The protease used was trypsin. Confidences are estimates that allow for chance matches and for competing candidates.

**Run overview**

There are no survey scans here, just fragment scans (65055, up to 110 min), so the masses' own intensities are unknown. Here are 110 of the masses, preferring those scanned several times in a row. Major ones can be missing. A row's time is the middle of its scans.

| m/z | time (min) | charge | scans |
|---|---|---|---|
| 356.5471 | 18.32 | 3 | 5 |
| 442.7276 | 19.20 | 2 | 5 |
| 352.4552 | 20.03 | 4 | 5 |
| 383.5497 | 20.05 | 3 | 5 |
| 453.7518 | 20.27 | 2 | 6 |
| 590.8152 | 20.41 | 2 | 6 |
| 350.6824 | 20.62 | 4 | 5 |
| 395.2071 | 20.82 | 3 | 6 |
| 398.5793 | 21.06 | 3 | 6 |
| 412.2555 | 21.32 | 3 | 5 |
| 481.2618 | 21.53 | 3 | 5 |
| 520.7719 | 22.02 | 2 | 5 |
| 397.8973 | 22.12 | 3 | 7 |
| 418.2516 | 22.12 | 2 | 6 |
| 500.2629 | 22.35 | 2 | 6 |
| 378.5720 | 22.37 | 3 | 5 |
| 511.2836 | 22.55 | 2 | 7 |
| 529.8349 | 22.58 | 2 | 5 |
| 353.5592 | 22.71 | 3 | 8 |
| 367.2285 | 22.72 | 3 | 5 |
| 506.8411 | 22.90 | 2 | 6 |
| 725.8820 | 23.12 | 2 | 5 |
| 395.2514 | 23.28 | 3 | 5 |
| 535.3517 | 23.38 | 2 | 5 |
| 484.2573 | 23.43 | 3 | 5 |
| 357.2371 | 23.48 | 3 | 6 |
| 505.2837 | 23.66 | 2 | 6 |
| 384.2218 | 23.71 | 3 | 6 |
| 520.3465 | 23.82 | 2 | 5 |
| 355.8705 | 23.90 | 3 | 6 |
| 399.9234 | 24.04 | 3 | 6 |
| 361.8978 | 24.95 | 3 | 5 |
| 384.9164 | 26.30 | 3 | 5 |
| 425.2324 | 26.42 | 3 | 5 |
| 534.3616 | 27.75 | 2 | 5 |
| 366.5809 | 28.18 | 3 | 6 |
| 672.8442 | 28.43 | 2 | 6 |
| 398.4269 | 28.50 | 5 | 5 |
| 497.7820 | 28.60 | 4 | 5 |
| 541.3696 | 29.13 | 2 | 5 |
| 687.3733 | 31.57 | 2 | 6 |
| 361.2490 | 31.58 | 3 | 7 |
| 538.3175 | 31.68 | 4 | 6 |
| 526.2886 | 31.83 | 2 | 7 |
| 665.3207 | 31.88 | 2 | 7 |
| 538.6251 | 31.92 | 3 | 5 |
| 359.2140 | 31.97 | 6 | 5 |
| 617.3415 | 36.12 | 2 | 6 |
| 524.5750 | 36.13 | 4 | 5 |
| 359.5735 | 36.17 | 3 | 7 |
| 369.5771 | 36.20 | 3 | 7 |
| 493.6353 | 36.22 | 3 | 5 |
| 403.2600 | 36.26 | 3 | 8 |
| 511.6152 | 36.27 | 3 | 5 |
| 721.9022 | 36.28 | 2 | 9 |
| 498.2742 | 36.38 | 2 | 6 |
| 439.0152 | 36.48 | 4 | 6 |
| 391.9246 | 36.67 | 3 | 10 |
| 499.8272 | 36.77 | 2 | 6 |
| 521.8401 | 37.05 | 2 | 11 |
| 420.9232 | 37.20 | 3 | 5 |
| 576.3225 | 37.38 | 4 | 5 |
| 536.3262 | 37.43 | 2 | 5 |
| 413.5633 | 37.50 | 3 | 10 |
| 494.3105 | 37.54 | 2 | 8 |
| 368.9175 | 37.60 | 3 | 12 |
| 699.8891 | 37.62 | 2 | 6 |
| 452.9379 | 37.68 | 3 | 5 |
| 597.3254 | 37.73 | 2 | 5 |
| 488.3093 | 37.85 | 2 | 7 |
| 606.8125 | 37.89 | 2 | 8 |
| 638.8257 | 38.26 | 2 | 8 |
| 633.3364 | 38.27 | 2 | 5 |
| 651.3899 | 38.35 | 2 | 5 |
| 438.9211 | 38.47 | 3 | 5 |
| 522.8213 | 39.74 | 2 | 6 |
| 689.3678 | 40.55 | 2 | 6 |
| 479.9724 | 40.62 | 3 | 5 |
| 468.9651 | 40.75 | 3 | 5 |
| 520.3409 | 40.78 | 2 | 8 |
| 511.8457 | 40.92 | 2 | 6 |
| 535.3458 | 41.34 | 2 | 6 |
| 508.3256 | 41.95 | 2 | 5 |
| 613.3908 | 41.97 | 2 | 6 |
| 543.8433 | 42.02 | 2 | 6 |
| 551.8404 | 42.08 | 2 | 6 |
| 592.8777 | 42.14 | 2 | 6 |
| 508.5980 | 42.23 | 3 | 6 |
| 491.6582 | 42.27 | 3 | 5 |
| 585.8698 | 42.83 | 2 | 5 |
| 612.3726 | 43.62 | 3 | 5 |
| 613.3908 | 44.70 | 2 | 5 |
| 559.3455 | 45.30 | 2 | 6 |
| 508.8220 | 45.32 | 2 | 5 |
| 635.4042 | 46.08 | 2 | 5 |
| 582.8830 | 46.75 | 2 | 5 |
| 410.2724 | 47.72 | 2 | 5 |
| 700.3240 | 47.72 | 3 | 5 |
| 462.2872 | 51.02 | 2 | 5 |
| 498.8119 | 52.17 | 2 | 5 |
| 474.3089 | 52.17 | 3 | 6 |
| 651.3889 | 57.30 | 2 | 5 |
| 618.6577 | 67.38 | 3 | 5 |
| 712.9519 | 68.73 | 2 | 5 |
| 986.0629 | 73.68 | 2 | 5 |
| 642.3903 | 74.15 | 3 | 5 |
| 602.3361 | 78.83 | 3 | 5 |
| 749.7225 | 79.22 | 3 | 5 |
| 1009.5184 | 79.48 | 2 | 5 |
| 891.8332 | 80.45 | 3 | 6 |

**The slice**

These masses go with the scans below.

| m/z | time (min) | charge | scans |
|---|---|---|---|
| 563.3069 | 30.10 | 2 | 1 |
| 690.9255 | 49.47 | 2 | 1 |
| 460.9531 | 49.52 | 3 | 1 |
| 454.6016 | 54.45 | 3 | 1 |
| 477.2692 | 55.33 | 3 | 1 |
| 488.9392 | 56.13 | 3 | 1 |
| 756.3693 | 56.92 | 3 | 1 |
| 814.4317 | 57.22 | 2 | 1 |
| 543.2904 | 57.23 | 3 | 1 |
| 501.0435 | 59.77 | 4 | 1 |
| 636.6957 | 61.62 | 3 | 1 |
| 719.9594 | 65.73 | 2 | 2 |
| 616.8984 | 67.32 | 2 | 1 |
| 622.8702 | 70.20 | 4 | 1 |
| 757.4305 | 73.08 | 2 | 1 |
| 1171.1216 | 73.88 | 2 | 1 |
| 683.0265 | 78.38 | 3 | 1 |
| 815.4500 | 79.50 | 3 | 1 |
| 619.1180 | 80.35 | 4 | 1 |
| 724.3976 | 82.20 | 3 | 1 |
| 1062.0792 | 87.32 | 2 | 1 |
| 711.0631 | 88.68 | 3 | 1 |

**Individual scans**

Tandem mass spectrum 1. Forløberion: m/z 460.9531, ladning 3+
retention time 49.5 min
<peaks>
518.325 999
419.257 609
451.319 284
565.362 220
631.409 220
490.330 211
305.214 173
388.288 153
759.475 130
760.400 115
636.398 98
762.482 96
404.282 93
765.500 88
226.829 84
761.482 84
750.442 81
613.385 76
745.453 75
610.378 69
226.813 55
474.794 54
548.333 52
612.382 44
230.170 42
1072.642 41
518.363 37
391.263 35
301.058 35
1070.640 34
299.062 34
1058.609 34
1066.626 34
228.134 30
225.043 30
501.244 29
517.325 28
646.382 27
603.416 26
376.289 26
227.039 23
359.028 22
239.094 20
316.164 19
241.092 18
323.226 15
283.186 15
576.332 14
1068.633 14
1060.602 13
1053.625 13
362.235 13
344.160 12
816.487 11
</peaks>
Proposed sequence: [+304.2071]-NVLNANK[+304.2071]
Conf.: very high, 99%
Could also be: none in contention
Fragment annotation:
internal-LN 228.134
y(2)^2 283.186
intact tag 305.214
a(1) 391.263
b(1) 419.257
y(1) 451.319
a(2) 490.330
b(2) 518.325
y(2)-NH3 548.333
y(2) 565.362
a(3) 603.416
b(3) 631.409
y(3) 636.398
b(4) 745.453
y(4) 750.442
b(5) 816.487

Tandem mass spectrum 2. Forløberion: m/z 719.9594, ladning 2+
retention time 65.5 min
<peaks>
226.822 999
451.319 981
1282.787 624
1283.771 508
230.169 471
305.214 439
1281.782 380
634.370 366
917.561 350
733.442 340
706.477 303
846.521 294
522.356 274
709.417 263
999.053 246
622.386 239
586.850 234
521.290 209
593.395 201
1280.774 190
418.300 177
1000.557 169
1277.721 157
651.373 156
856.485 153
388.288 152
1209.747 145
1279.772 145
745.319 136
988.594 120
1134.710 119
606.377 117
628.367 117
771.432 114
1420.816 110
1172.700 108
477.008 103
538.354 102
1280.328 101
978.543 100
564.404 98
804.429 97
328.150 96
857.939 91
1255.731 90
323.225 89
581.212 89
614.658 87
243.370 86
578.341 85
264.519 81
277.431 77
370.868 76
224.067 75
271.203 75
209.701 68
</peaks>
Proposed sequence: [+304.2071]-SELVLAAK[+304.2071]
Conf.: very high, 99%
Could also be: none in contention
Fragment annotation:
intact tag 305.214
y(1) 451.319
b(2) 521.290
y(2) 522.356
y(3) 593.395
a(3) 606.377
b(3) 634.370
y(4) 706.477
b(4) 733.442
b(5) 846.521
b(6) 917.561
b(7) 988.594

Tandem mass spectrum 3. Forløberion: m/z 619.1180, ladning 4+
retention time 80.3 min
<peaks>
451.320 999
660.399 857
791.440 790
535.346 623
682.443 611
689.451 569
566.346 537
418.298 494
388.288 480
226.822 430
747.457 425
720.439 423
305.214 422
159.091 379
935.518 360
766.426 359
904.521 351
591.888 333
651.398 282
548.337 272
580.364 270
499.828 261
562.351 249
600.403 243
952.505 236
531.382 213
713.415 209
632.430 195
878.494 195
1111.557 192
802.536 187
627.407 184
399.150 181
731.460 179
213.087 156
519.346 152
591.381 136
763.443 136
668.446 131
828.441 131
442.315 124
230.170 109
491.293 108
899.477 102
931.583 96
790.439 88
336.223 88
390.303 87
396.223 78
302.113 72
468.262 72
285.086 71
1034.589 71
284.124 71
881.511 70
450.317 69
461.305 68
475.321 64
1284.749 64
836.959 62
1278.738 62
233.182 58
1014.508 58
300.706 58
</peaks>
Proposed sequence: [+304.2071]-ITLN[+0.9840]MGVGEAIADK[+304.2071]K[+304.2071]
Conf.: very high, 99%
Could also be: none in contention
Fragment annotation:
intact tag 305.214
a(1) 390.303
b(1) 418.298
y(2)^2 442.315
y(1) 451.320
y(3)^2 499.828
b(2) 519.346
y(4)^2 535.346
y(5)^2 591.888
y(6)^2 627.407
b(3) 632.430
y(8)^2 720.439
b(4) 747.457
b(5) 878.494
b(6) 935.518
b(7) 1034.589

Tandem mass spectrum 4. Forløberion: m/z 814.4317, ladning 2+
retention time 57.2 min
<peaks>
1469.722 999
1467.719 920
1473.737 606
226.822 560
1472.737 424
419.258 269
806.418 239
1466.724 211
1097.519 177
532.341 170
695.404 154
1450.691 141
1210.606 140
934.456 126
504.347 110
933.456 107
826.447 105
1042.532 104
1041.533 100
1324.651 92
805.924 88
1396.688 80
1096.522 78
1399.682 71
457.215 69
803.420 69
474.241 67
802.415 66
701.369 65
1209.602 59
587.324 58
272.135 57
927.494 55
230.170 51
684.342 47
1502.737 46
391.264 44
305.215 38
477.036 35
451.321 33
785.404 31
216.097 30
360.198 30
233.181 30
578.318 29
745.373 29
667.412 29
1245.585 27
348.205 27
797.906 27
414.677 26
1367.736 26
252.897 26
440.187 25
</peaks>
Proposed sequence: [+304.2071]-NLYMTNINANR
Conf.: very high, 99%
Could also be: none in contention
Fragment annotation:
y(2)-NH3 272.135
intact tag 305.215
y(3) 360.198
a(1) 391.264
b(1) 419.258
y(4)-NH3 457.215
y(4) 474.241
a(2) 504.347
b(2) 532.341
y(5) 587.324
a(3) 667.412
y(6)-NH3 684.342
b(3) 695.404
y(6) 701.369
y(7) 802.415
precursor-NH3^2 805.924
b(4) 826.447
b(5) 927.494
y(8) 933.456
y(8)+i 934.456
b(6) 1041.533
b(6)+i 1042.532
y(9) 1096.522
y(10) 1209.602

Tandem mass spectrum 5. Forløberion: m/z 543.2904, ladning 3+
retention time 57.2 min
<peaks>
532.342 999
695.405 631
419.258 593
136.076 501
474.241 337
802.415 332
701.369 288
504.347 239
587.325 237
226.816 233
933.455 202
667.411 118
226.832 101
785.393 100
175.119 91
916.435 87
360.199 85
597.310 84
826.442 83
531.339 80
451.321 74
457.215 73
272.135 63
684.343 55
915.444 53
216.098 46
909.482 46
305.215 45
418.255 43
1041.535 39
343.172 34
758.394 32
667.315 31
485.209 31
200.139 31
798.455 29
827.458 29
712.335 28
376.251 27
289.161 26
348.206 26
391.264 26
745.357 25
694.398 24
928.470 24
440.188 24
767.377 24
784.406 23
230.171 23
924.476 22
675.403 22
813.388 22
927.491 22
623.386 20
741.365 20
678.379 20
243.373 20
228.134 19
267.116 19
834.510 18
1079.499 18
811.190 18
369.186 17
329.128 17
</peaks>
Same neutral mass as scan 4, in a different charge state and at about the same time. Recurring here: scan 4's b(5), b(6), y(3), y(4), y(5), y(6), y(7) and y(8).
Proposed sequence: [+304.2071]-NLYMTNINANR
Conf.: very high, 99%
Could also be: none in contention
Fragment annotation:
immonium Y 136.076
y(1) 175.119
internal-NI-CO 200.139
internal-TN 216.098
internal-NI 228.134
y(2)-NH3 272.135
y(2) 289.161
intact tag 305.215
y(3)-NH3 343.172
y(3) 360.199
a(1) 391.264
b(1) 419.258
y(4)-NH3 457.215
y(4) 474.241
a(2) 504.347
b(2) 532.342
y(5) 587.325
a(3) 667.411
b(3)-NH3 678.379
y(6)-NH3 684.343
b(3) 695.405
y(6) 701.369
y(7)-H2O 784.406
y(7)-NH3 785.393
a(4) 798.455
y(7) 802.415
b(4) 826.442
b(5)-H2O 909.482
y(8)-H2O 915.444
y(8)-NH3 916.435
b(5) 927.491
y(8) 933.455
b(6) 1041.535
y(9)-NH3 1079.499

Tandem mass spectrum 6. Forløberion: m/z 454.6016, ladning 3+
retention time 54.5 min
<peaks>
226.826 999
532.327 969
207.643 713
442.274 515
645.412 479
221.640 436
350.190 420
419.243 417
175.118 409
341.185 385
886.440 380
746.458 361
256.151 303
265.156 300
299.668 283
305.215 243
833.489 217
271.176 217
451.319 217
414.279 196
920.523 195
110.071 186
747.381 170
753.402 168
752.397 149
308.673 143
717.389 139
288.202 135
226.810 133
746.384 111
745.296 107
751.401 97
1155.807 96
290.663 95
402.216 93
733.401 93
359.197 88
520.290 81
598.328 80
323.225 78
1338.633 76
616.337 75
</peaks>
Proposed sequence: [+304.2071]-HSSTILMIR
Conf.: very high, 99%
Could also be: none in contention
Fragment annotation:
immonium H 110.071
y(1) 175.118
b(1)^2 221.640
b(2)-H2O^2 256.151
b(2)^2 265.156
y(2)-NH3 271.176
y(2) 288.202
b(3)-H2O^2 299.668
intact tag 305.215
b(3)^2 308.673
b(4)-H2O^2 350.190
b(4)^2 359.197
y(3)-NH3 402.216
a(1) 414.279
y(3) 419.243
b(1) 442.274
y(4) 532.327
b(3)-H2O 598.328
b(3) 616.337
y(5) 645.412
b(4) 717.389
y(6) 746.458
y(7) 833.489
y(8) 920.523

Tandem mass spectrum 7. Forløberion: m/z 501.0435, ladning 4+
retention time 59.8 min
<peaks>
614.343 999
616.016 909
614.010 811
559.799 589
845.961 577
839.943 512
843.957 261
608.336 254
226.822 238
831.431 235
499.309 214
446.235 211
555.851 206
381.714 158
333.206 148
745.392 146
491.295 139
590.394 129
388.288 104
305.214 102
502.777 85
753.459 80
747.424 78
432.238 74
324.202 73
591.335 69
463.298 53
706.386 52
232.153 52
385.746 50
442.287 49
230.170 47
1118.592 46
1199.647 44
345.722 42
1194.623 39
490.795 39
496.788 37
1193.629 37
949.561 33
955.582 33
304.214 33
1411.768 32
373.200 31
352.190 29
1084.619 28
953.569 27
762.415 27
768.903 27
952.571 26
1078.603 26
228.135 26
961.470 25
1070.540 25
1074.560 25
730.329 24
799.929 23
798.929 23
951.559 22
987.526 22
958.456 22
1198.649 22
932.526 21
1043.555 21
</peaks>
Proposed sequence: [+304.2071]-WRDEINIYK[+304.2071]R
Conf.: very high, 99%
Could also be: none in contention
Fragment annotation:
y(2)^2 304.214
intact tag 305.214
b(2)^2 324.202
y(5)^3 333.206
b(3)-NH3^2 373.200
b(3)^2 381.714
y(3)^2 385.746
y(4)^2 442.287
b(4)^2 446.235
a(1) 463.298
y(5)-NH3^2 490.795
b(1) 491.295
precursor-NH3^4 496.788
y(5)^2 499.309
b(5)^2 502.777
y(6)^2 555.851
b(6)^2 559.799
y(2)-NH3 590.394
b(3)-NH3 745.392
y(9)-NH3^2 747.424
y(3)-NH3 753.459
b(3) 762.415
b(5)-NH3 987.526
b(6) 1118.592

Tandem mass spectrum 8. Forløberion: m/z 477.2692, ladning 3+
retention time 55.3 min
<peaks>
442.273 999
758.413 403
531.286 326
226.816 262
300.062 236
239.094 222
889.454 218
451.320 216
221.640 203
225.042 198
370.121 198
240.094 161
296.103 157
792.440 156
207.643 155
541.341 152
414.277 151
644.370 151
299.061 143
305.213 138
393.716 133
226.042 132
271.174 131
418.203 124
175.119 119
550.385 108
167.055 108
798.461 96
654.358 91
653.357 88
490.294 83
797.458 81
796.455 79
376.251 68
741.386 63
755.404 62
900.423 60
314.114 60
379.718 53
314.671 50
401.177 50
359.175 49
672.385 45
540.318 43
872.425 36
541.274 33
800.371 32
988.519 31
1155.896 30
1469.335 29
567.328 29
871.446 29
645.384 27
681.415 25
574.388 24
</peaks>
Proposed sequence: [+304.2071]-HVMNILNER
Conf.: very high, 99%
Could also be: none in contention
Fragment annotation:
y(1) 175.119
b(1)^2 221.640
b(2)^2 271.174
intact tag 305.213
internal-MNI 359.175
b(4)^2 393.716
y(3)-NH3 401.177
a(1) 414.277
y(3) 418.203
b(1) 442.273
y(4) 531.286
b(2) 541.341
y(5) 644.370
b(3) 672.385
y(6)-NH3 741.386
y(6) 758.413
y(7)-H2O 871.446
y(7)-NH3 872.425
y(7) 889.454
y(8) 988.519

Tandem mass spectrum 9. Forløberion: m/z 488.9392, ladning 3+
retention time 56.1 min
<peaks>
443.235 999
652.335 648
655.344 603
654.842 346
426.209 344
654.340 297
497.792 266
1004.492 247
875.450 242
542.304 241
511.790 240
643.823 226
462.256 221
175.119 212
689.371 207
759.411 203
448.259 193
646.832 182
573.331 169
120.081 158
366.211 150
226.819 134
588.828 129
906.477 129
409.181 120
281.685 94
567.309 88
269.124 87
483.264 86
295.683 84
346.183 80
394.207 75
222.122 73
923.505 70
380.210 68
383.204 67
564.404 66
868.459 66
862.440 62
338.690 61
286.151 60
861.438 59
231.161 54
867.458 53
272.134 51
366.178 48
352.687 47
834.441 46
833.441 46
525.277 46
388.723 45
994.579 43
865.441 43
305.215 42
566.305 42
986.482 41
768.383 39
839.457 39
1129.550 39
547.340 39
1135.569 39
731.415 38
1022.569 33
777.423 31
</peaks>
Proposed sequence: [+304.2071]-REWFVPGNR
Conf.: very high, 99%
Could also be: none in contention
Fragment annotation:
immonium F 120.081
y(1) 175.119
y(4)^2 222.122
b(1)^2 231.161
internal-PGN 269.124
y(2)-NH3 272.134
b(2)^2 295.683
intact tag 305.215
y(3) 346.183
b(3)-NH3^2 380.210
b(3)^2 388.723
y(4)-NH3 426.209
y(4) 443.235
b(4)^2 462.256
precursor-NH3^3 483.264
b(5)^2 511.790
y(5)-NH3 525.277
y(5) 542.304
b(2)-NH3 573.331
b(7)^2 588.828
y(6) 689.371
b(3)-NH3 759.411
y(7) 875.450
b(4)-NH3 906.477
b(4) 923.505
y(8)-H2O 986.482
a(5) 994.579
y(8) 1004.492
b(5) 1022.569

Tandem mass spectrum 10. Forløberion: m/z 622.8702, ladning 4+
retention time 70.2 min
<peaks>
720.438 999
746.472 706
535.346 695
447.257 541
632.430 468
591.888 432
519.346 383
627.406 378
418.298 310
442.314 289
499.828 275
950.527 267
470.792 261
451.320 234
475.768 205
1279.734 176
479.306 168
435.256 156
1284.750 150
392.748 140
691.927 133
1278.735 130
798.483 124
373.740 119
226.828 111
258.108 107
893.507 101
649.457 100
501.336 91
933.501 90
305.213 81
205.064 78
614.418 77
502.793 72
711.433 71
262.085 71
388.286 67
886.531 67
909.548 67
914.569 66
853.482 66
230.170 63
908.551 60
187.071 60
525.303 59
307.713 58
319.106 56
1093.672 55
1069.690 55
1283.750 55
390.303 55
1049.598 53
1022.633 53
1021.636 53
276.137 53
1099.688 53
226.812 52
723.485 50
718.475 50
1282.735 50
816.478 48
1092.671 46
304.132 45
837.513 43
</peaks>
Against scan 3, the neutral mass is about 15.01 Da heavier. Recurring here: that scan's b(3), y(1), y(2)^2, y(3)^2, y(4)^2, y(5)^2, y(6)^2 and y(8)^2. Shifted by that mass: that scan's b(5) to 893.507, b(6) to 950.527, b(7) to 1049.598.
Proposed sequence: [+304.2071]-ITLNM[+15.9949]GVGEAIADK[+304.2071]K[+304.2071]
Conf.: very high, 99%
Could also be: none in contention
Fragment annotation:
internal-GE 187.071
internal-M[+15.9949]G 205.064
internal-GEA 258.108
internal-NM[+15.9949] 262.085
internal-M[+15.9949]GV 304.132
intact tag 305.213
internal-NM[+15.9949]G 319.106
a(1) 390.303
b(1) 418.298
y(2)^2 442.314
y(1) 451.320
y(3)^2 499.828
b(2)-H2O 501.336
b(2) 519.346
y(4)^2 535.346
y(5)^2 591.888
b(3)-H2O 614.418
y(6)^2 627.406
b(3) 632.430
y(7)^2 691.927
y(8)-H2O^2 711.433
a(4) 718.475
y(8)^2 720.438
b(4) 746.472
y(10)^2 798.483
b(6)-CH4SO 886.531
b(5) 893.507
b(6)-NH3 933.501
b(6) 950.527
b(7) 1049.598
y(4) 1069.690

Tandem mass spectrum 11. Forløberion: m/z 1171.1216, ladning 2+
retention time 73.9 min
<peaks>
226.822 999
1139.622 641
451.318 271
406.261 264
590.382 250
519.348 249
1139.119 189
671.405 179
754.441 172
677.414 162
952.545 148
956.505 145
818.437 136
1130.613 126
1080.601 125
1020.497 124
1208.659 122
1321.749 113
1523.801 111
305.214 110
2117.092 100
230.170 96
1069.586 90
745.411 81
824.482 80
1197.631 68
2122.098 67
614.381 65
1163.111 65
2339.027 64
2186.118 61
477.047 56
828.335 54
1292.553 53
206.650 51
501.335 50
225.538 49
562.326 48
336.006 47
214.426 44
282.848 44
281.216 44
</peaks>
Proposed sequence: [+304.2071]-TIASFQQQLSDM[+15.9949]GYK[+304.2071]
Conf.: very high, 99%
Could also be: none in contention
Fragment annotation:
intact tag 305.214
b(1) 406.261
y(1) 451.318
b(2)-H2O 501.335
b(2) 519.348
b(3) 590.382
y(2) 614.381
y(3) 671.405
b(4) 677.414
y(4)-CH4SO 754.441
y(4) 818.437
b(5) 824.482
b(6) 952.545
y(6)-CH4SO 956.505
y(6) 1020.497
y(7)-CH4SO 1069.586
b(7) 1080.601
precursor-CH4SO^2 1139.119
b(8) 1208.659
b(9) 1321.749
b(11) 1523.801

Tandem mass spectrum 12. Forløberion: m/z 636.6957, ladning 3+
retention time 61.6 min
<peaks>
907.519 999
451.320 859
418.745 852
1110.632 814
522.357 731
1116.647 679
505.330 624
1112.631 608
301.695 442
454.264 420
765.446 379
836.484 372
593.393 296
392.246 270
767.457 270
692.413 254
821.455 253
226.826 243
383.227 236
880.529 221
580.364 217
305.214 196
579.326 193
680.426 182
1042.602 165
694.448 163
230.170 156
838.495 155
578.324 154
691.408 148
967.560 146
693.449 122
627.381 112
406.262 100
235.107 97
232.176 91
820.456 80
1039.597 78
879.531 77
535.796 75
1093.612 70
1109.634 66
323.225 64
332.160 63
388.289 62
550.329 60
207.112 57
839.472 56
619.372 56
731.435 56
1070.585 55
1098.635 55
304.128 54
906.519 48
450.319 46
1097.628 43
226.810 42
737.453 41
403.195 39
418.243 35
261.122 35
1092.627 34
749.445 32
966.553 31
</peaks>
Proposed sequence: [+304.2071]-TVPYAAYASSAAK[+304.2071]
Conf.: very high, 99%
Could also be: none in contention
Fragment annotation:
intact tag 305.214
internal-PYA 332.160
internal-PYAA 403.195
b(1) 406.262
y(1) 451.320
b(2) 505.330
y(2) 522.357
y(3) 593.393
y(4) 680.426
a(4) 737.453
y(5)-H2O 749.445
b(4) 765.446
y(5) 767.457
b(5) 836.484
y(6) 838.495
a(6) 879.531
b(6) 907.519
b(7) 1070.585

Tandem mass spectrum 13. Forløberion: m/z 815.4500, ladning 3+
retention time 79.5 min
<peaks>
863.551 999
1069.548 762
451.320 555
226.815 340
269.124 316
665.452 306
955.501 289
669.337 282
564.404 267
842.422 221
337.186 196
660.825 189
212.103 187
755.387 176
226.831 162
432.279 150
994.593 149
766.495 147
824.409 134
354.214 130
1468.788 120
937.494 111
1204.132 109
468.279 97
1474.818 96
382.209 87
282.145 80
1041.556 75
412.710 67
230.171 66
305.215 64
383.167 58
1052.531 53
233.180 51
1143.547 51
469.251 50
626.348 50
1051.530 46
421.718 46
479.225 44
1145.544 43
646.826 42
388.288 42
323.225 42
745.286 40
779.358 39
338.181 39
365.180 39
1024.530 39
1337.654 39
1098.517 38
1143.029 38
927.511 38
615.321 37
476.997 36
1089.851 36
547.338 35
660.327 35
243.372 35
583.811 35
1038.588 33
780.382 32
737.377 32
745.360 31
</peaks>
Proposed sequence: [+304.2071]-YGTESLNPNGLMPTTLK[+304.2071]
Conf.: very high, 99%
Could also be: none in contention
Fragment annotation:
internal-NP 212.103
internal-PNG 269.124
intact tag 305.215
internal-PNGL 382.209
internal-NPNG 383.167
y(5)^2 432.279
y(1) 451.320
b(1) 468.279
y(2) 564.404
b(3) 626.348
y(3) 665.452
b(4)-H2O 737.377
b(4) 755.387
y(4) 766.495
b(5)-H2O 824.409
b(5) 842.422
y(5) 863.551
a(6) 927.511
b(6)-H2O 937.494
b(6) 955.501
y(6) 994.593
a(7) 1041.556
b(7)-H2O 1051.530
b(7)-H2O+i 1052.531
b(7) 1069.548
b(10) 1337.654

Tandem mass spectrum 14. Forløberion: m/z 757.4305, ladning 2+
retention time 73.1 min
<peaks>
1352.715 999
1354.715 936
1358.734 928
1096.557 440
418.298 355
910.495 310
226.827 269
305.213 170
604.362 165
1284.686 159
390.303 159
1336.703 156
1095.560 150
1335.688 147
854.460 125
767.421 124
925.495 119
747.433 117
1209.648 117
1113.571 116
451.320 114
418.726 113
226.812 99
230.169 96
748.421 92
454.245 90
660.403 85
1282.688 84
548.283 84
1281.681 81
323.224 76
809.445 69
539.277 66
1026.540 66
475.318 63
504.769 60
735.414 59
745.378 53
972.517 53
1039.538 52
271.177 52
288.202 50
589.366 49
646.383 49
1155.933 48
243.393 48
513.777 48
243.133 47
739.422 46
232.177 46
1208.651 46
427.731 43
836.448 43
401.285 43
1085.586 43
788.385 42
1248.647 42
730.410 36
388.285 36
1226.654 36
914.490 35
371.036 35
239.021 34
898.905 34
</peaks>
Proposed sequence: [+304.2071]-LGEYSATSLLR
Conf.: very high, 99%
Could also be: none in contention
Fragment annotation:
y(2)-NH3 271.177
y(2) 288.202
intact tag 305.213
a(1) 390.303
y(3) 401.285
b(1) 418.298
b(2) 475.318
y(5) 589.366
b(3) 604.362
y(6) 660.403
y(7)-NH3 730.410
y(7) 747.433
precursor-H2O^2 748.421
b(4) 767.421
b(5)-H2O 836.448
b(5) 854.460
y(8) 910.495
b(6) 925.495
b(7) 1026.540
y(9) 1039.538
b(8)-H2O 1095.560
y(10) 1096.557
b(8) 1113.571
b(9)-H2O 1208.651
b(9) 1226.654

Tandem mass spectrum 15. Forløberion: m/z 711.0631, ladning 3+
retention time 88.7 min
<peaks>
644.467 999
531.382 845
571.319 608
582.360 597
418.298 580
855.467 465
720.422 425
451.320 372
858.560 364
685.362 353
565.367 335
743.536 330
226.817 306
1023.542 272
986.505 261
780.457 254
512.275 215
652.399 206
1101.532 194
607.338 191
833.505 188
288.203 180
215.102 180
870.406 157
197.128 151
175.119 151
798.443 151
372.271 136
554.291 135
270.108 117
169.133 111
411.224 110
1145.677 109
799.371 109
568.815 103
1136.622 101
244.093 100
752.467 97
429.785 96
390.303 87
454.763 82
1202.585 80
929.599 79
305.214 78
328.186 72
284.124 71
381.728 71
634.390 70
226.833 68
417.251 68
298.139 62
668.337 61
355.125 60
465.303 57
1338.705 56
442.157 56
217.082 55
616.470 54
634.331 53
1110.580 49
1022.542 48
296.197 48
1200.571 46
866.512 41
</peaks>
Proposed sequence: [+304.2071]-LLIVDATDMGLNPGEIR
Conf.: very high, 99%
Could also be: none in contention
Fragment annotation:
y(1) 175.119
internal-VD 215.102
internal-TD 217.082
internal-PGE 284.124
y(2) 288.203
intact tag 305.214
internal-IVD 328.186
a(1) 390.303
y(3) 417.251
b(1) 418.298
b(2) 531.382
y(5)-NH3 554.291
y(5) 571.319
a(3) 616.470
b(3) 644.467
y(6)-NH3 668.337
y(6) 685.362
b(4) 743.536
y(7) 798.443
y(8) 855.467
b(5) 858.560
b(6) 929.599
y(9) 986.505
y(10) 1101.532
b(8) 1145.677
y(11) 1202.585

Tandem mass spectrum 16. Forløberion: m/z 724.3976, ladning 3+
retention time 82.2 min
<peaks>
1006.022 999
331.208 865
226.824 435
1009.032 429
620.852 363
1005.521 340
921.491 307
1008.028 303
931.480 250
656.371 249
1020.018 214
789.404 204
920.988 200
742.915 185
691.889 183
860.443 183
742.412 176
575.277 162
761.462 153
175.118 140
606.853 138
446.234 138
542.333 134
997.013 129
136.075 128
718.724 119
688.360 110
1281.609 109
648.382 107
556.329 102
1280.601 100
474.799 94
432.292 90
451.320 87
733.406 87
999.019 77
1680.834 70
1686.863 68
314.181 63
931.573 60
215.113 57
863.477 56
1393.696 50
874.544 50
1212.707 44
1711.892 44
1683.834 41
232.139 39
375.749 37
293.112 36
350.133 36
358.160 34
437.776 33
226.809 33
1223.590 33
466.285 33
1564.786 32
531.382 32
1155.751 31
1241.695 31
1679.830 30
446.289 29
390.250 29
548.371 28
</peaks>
Proposed sequence: [+304.2071]-RFGLLGYEAATLEDVGR
Conf.: very high, 99%
Could also be: none in contention
Fragment annotation:
immonium Y 136.075
y(1) 175.118
y(2)-NH3 215.113
y(2) 232.139
internal-YE 293.112
y(3)-NH3 314.181
y(3) 331.208
internal-GYE 350.133
internal-LED 358.160
b(5)-NH3^2 437.776
y(4) 446.234
b(5)^2 446.289
b(6)-NH3^2 466.285
b(6)^2 474.799
b(7)^2 556.329
y(5) 575.277
b(8)^2 620.852
b(3)-NH3 648.382
b(9)^2 656.371
y(6) 688.360
b(10)^2 691.889
precursor-NH3^3 718.724
b(11)-H2O^2 733.406
b(11)^2 742.412
b(11)^2+i 742.915
b(4)-NH3 761.462
y(7) 789.404
y(8) 860.443
b(13)^2 863.477
b(5)-NH3 874.544
b(14)^2 920.988
b(14)^2+i 921.491
y(9) 931.480
y(11) 1223.590
y(12) 1280.601
y(12)+i 1281.609
y(13) 1393.696

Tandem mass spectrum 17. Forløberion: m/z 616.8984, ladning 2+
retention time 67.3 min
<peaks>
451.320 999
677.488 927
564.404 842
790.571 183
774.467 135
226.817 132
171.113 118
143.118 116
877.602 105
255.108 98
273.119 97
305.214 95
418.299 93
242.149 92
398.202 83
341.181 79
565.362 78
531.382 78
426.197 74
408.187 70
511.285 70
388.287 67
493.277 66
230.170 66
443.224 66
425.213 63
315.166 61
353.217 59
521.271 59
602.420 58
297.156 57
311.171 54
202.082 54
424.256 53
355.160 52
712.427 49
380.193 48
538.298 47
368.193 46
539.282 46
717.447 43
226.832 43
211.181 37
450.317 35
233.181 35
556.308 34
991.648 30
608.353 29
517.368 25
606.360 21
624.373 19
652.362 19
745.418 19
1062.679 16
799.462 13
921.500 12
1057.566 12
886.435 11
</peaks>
Proposed sequence: GIANSILIK[+304.2071]
Conf.: very high, 99%
Could also be: none in contention
Fragment annotation:
a(2) 143.118
b(2) 171.113
internal-NS 202.082
b(3) 242.149
internal-ANS-H2O 255.108
internal-ANS 273.119
internal-NSI-H2O 297.156
intact tag 305.214
internal-NSI 315.166
b(5)-H2O 425.213
b(5)-NH3 426.197
b(5) 443.224
y(1) 451.320
b(6)-H2O 538.298
b(6)-NH3 539.282
b(6) 556.308
y(2) 564.404
b(7)-NH3 652.362
y(3) 677.488
y(4) 790.571
y(5) 877.602
y(6) 991.648
y(7) 1062.679

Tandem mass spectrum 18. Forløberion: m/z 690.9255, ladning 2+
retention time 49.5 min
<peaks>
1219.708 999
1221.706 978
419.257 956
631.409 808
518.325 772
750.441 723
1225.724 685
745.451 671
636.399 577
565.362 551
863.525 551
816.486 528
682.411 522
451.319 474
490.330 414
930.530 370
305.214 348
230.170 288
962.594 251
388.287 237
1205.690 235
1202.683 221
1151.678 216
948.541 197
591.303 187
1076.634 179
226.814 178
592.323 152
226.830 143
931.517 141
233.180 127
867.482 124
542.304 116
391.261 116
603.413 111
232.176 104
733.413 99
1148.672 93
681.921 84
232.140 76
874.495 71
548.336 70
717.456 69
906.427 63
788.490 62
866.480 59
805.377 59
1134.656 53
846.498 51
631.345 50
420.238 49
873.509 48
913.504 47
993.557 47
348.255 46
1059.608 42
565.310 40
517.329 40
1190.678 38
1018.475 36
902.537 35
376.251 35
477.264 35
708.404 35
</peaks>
The same neutral mass as scan 1, in a different charge state and at about the same time. Recurring here: that scan's b(2), b(3), b(4), b(5), y(1), y(2), y(3) and y(4).
Proposed sequence: [+304.2071]-NVLNANK[+304.2071]
Conf.: very high, 99%
Could also be: none in contention
Fragment annotation:
intact tag 305.214
a(1) 391.261
b(1) 419.257
y(1) 451.319
a(2) 490.330
b(2) 518.325
y(2)-NH3 548.336
y(2) 565.362
a(3) 603.413
b(3) 631.409
y(3) 636.399
precursor-H2O^2 681.921
precursor-NH3^2 682.411
a(4) 717.456
y(4)-NH3 733.413
b(4) 745.451
y(4) 750.441
a(5) 788.490
b(5) 816.486
y(5)-NH3 846.498
y(5) 863.525
a(6) 902.537
b(6)-NH3 913.504
b(6) 930.530
y(6) 962.594

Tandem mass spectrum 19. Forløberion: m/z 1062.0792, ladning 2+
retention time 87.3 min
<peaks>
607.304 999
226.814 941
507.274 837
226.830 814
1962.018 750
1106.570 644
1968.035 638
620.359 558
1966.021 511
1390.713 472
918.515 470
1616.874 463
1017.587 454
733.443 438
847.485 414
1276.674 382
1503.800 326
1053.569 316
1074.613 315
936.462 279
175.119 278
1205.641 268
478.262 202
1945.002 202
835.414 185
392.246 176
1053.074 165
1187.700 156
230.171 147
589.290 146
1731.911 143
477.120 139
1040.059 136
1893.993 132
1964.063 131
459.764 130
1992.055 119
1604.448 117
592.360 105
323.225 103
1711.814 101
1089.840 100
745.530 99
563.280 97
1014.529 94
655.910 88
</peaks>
Proposed sequence: [+304.2071]-SDILNAVGITLDETTTR
Conf.: very high, 99%
Could also be: none in contention
Fragment annotation:
y(1) 175.119
b(1) 392.246
y(4) 478.262
b(2) 507.274
y(5)-H2O 589.290
a(3) 592.360
y(5) 607.304
b(3) 620.359
b(4) 733.443
y(7) 835.414
b(5) 847.485
b(6) 918.515
y(8) 936.462
b(7) 1017.587
precursor-H2O^2 1053.074
precursor-NH3^2 1053.569
b(8) 1074.613
y(10) 1106.570
b(9) 1187.700
y(11) 1205.641
y(12) 1276.674
y(13) 1390.713
y(14) 1503.800
y(15) 1616.874
y(16) 1731.911

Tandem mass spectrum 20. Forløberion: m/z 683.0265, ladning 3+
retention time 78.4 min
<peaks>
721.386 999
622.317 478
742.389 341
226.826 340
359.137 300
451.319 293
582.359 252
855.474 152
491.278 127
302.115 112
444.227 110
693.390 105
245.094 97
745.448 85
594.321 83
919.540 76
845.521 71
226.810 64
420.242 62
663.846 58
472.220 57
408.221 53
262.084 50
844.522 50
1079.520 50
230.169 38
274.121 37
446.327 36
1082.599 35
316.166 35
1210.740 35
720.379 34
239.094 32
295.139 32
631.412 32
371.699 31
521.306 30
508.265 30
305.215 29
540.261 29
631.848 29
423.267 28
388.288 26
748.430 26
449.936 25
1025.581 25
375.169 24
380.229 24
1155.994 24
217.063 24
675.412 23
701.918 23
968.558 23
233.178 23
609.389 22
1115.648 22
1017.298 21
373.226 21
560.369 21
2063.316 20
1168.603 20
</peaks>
Proposed sequence: [+304.2071]-DAMVPM[+15.9949]GGLLC[+57.0215]MK[+304.2071]
Conf.: very high, 99%
Could also be: none in contention
Fragment annotation:
internal-PM[+15.9949] 245.094
internal-M[+15.9949]GG 262.084
internal-LC[+57.0215] 274.121
internal-PM[+15.9949]G 302.115
intact tag 305.215
internal-PM[+15.9949]GG 359.137
y(3)^2 371.699
internal-M[+15.9949]GGL 375.169
b(1) 420.242
internal-GLLC[+57.0215] 444.227
y(1) 451.319
internal-PM[+15.9949]GGL 472.220
b(2) 491.278
y(2) 582.359
a(3) 594.321
b(3) 622.317
y(9)-CH4SO^2 631.848
y(9)^2 663.846
a(4) 693.390
b(4) 721.386
y(3) 742.389
y(4) 855.474
y(5) 968.558
y(6) 1025.581
b(8) 1079.520
y(7) 1082.599

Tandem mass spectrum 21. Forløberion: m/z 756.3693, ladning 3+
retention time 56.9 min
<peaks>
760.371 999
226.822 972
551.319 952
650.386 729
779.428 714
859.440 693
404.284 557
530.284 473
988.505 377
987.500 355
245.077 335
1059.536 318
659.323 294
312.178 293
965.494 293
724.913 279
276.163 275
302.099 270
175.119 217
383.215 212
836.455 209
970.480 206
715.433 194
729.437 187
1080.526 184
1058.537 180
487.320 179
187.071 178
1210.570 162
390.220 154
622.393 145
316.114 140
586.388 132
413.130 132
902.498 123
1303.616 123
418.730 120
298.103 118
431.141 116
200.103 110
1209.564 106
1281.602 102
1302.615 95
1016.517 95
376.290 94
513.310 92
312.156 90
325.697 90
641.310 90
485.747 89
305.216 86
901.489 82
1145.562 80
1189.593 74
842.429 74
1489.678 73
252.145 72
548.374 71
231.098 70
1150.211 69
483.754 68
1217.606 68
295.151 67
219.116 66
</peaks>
Proposed sequence: [+304.2071]-VM[+15.9949]VEGEDEAQVTEFAHR
Conf.: very high, 99%
Could also be: none in contention
Fragment annotation:
y(1) 175.119
internal-EG 187.071
internal-AQ 200.103
internal-TE 231.098
internal-ED 245.077
y(2)-NH3 295.151
internal-EGE-H2O 298.103
internal-GED 302.099
intact tag 305.216
y(2) 312.178
internal-EGE 316.114
a(1) 376.290
y(3) 383.215
b(1) 404.284
internal-EGED 431.141
b(2)-CH4SO 487.320
y(4) 530.284
b(2) 551.319
b(3)-CH4SO 586.388
a(3) 622.393
y(5)-H2O 641.310
b(3) 650.386
y(5) 659.323
b(4)-CH4SO 715.433
y(6) 760.371
b(4) 779.428
b(5) 836.455
y(7) 859.440
b(6)-CH4SO 901.489
b(6) 965.494
y(8)-NH3 970.480
y(8) 987.500
y(8)+i 988.505
b(7)-CH4SO 1016.517
y(9) 1058.537
b(7) 1080.526
b(8)-CH4SO 1145.562
b(8) 1209.564
y(11) 1302.615
y(11)+i 1303.616

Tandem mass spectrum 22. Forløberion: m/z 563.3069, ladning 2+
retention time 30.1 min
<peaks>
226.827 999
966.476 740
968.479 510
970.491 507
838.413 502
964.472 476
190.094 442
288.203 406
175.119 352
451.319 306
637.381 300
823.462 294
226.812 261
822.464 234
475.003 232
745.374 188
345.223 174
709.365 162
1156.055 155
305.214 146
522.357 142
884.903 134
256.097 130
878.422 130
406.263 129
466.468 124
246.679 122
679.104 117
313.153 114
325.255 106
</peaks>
Proposed sequence: unknown

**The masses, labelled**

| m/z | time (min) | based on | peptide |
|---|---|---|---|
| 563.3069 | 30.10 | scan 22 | unknown |
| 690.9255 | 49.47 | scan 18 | [+304.2071]-NVLNANK[+304.2071] |
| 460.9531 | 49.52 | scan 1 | [+304.2071]-NVLNANK[+304.2071] |
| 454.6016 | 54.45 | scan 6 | [+304.2071]-HSSTILMIR |
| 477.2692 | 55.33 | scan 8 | [+304.2071]-HVMNILNER |
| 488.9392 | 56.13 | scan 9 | [+304.2071]-REWFVPGNR |
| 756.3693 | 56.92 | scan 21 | [+304.2071]-VM[+15.9949]VEGEDEAQVTEFAHR |
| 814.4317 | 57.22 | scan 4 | [+304.2071]-NLYMTNINANR |
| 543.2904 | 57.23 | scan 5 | [+304.2071]-NLYMTNINANR |
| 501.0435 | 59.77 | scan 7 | [+304.2071]-WRDEINIYK[+304.2071]R |
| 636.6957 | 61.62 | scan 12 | [+304.2071]-TVPYAAYASSAAK[+304.2071] |
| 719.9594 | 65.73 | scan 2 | [+304.2071]-SELVLAAK[+304.2071] |
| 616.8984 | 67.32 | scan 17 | GIANSILIK[+304.2071] |
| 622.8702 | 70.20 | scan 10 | [+304.2071]-ITLNM[+15.9949]GVGEAIADK[+304.2071]K[+304.2071] |
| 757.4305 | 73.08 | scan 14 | [+304.2071]-LGEYSATSLLR |
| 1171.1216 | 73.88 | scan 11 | [+304.2071]-TIASFQQQLSDM[+15.9949]GYK[+304.2071] |
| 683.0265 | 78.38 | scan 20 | [+304.2071]-DAMVPM[+15.9949]GGLLC[+57.0215]MK[+304.2071] |
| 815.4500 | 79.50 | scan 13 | [+304.2071]-YGTESLNPNGLMPTTLK[+304.2071] |
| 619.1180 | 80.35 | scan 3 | [+304.2071]-ITLN[+0.9840]MGVGEAIADK[+304.2071]K[+304.2071] |
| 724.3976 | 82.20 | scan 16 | [+304.2071]-RFGLLGYEAATLEDVGR |
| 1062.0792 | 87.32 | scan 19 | [+304.2071]-SDILNAVGITLDETTTR |
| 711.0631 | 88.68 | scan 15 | [+304.2071]-LLIVDATDMGLNPGEIR |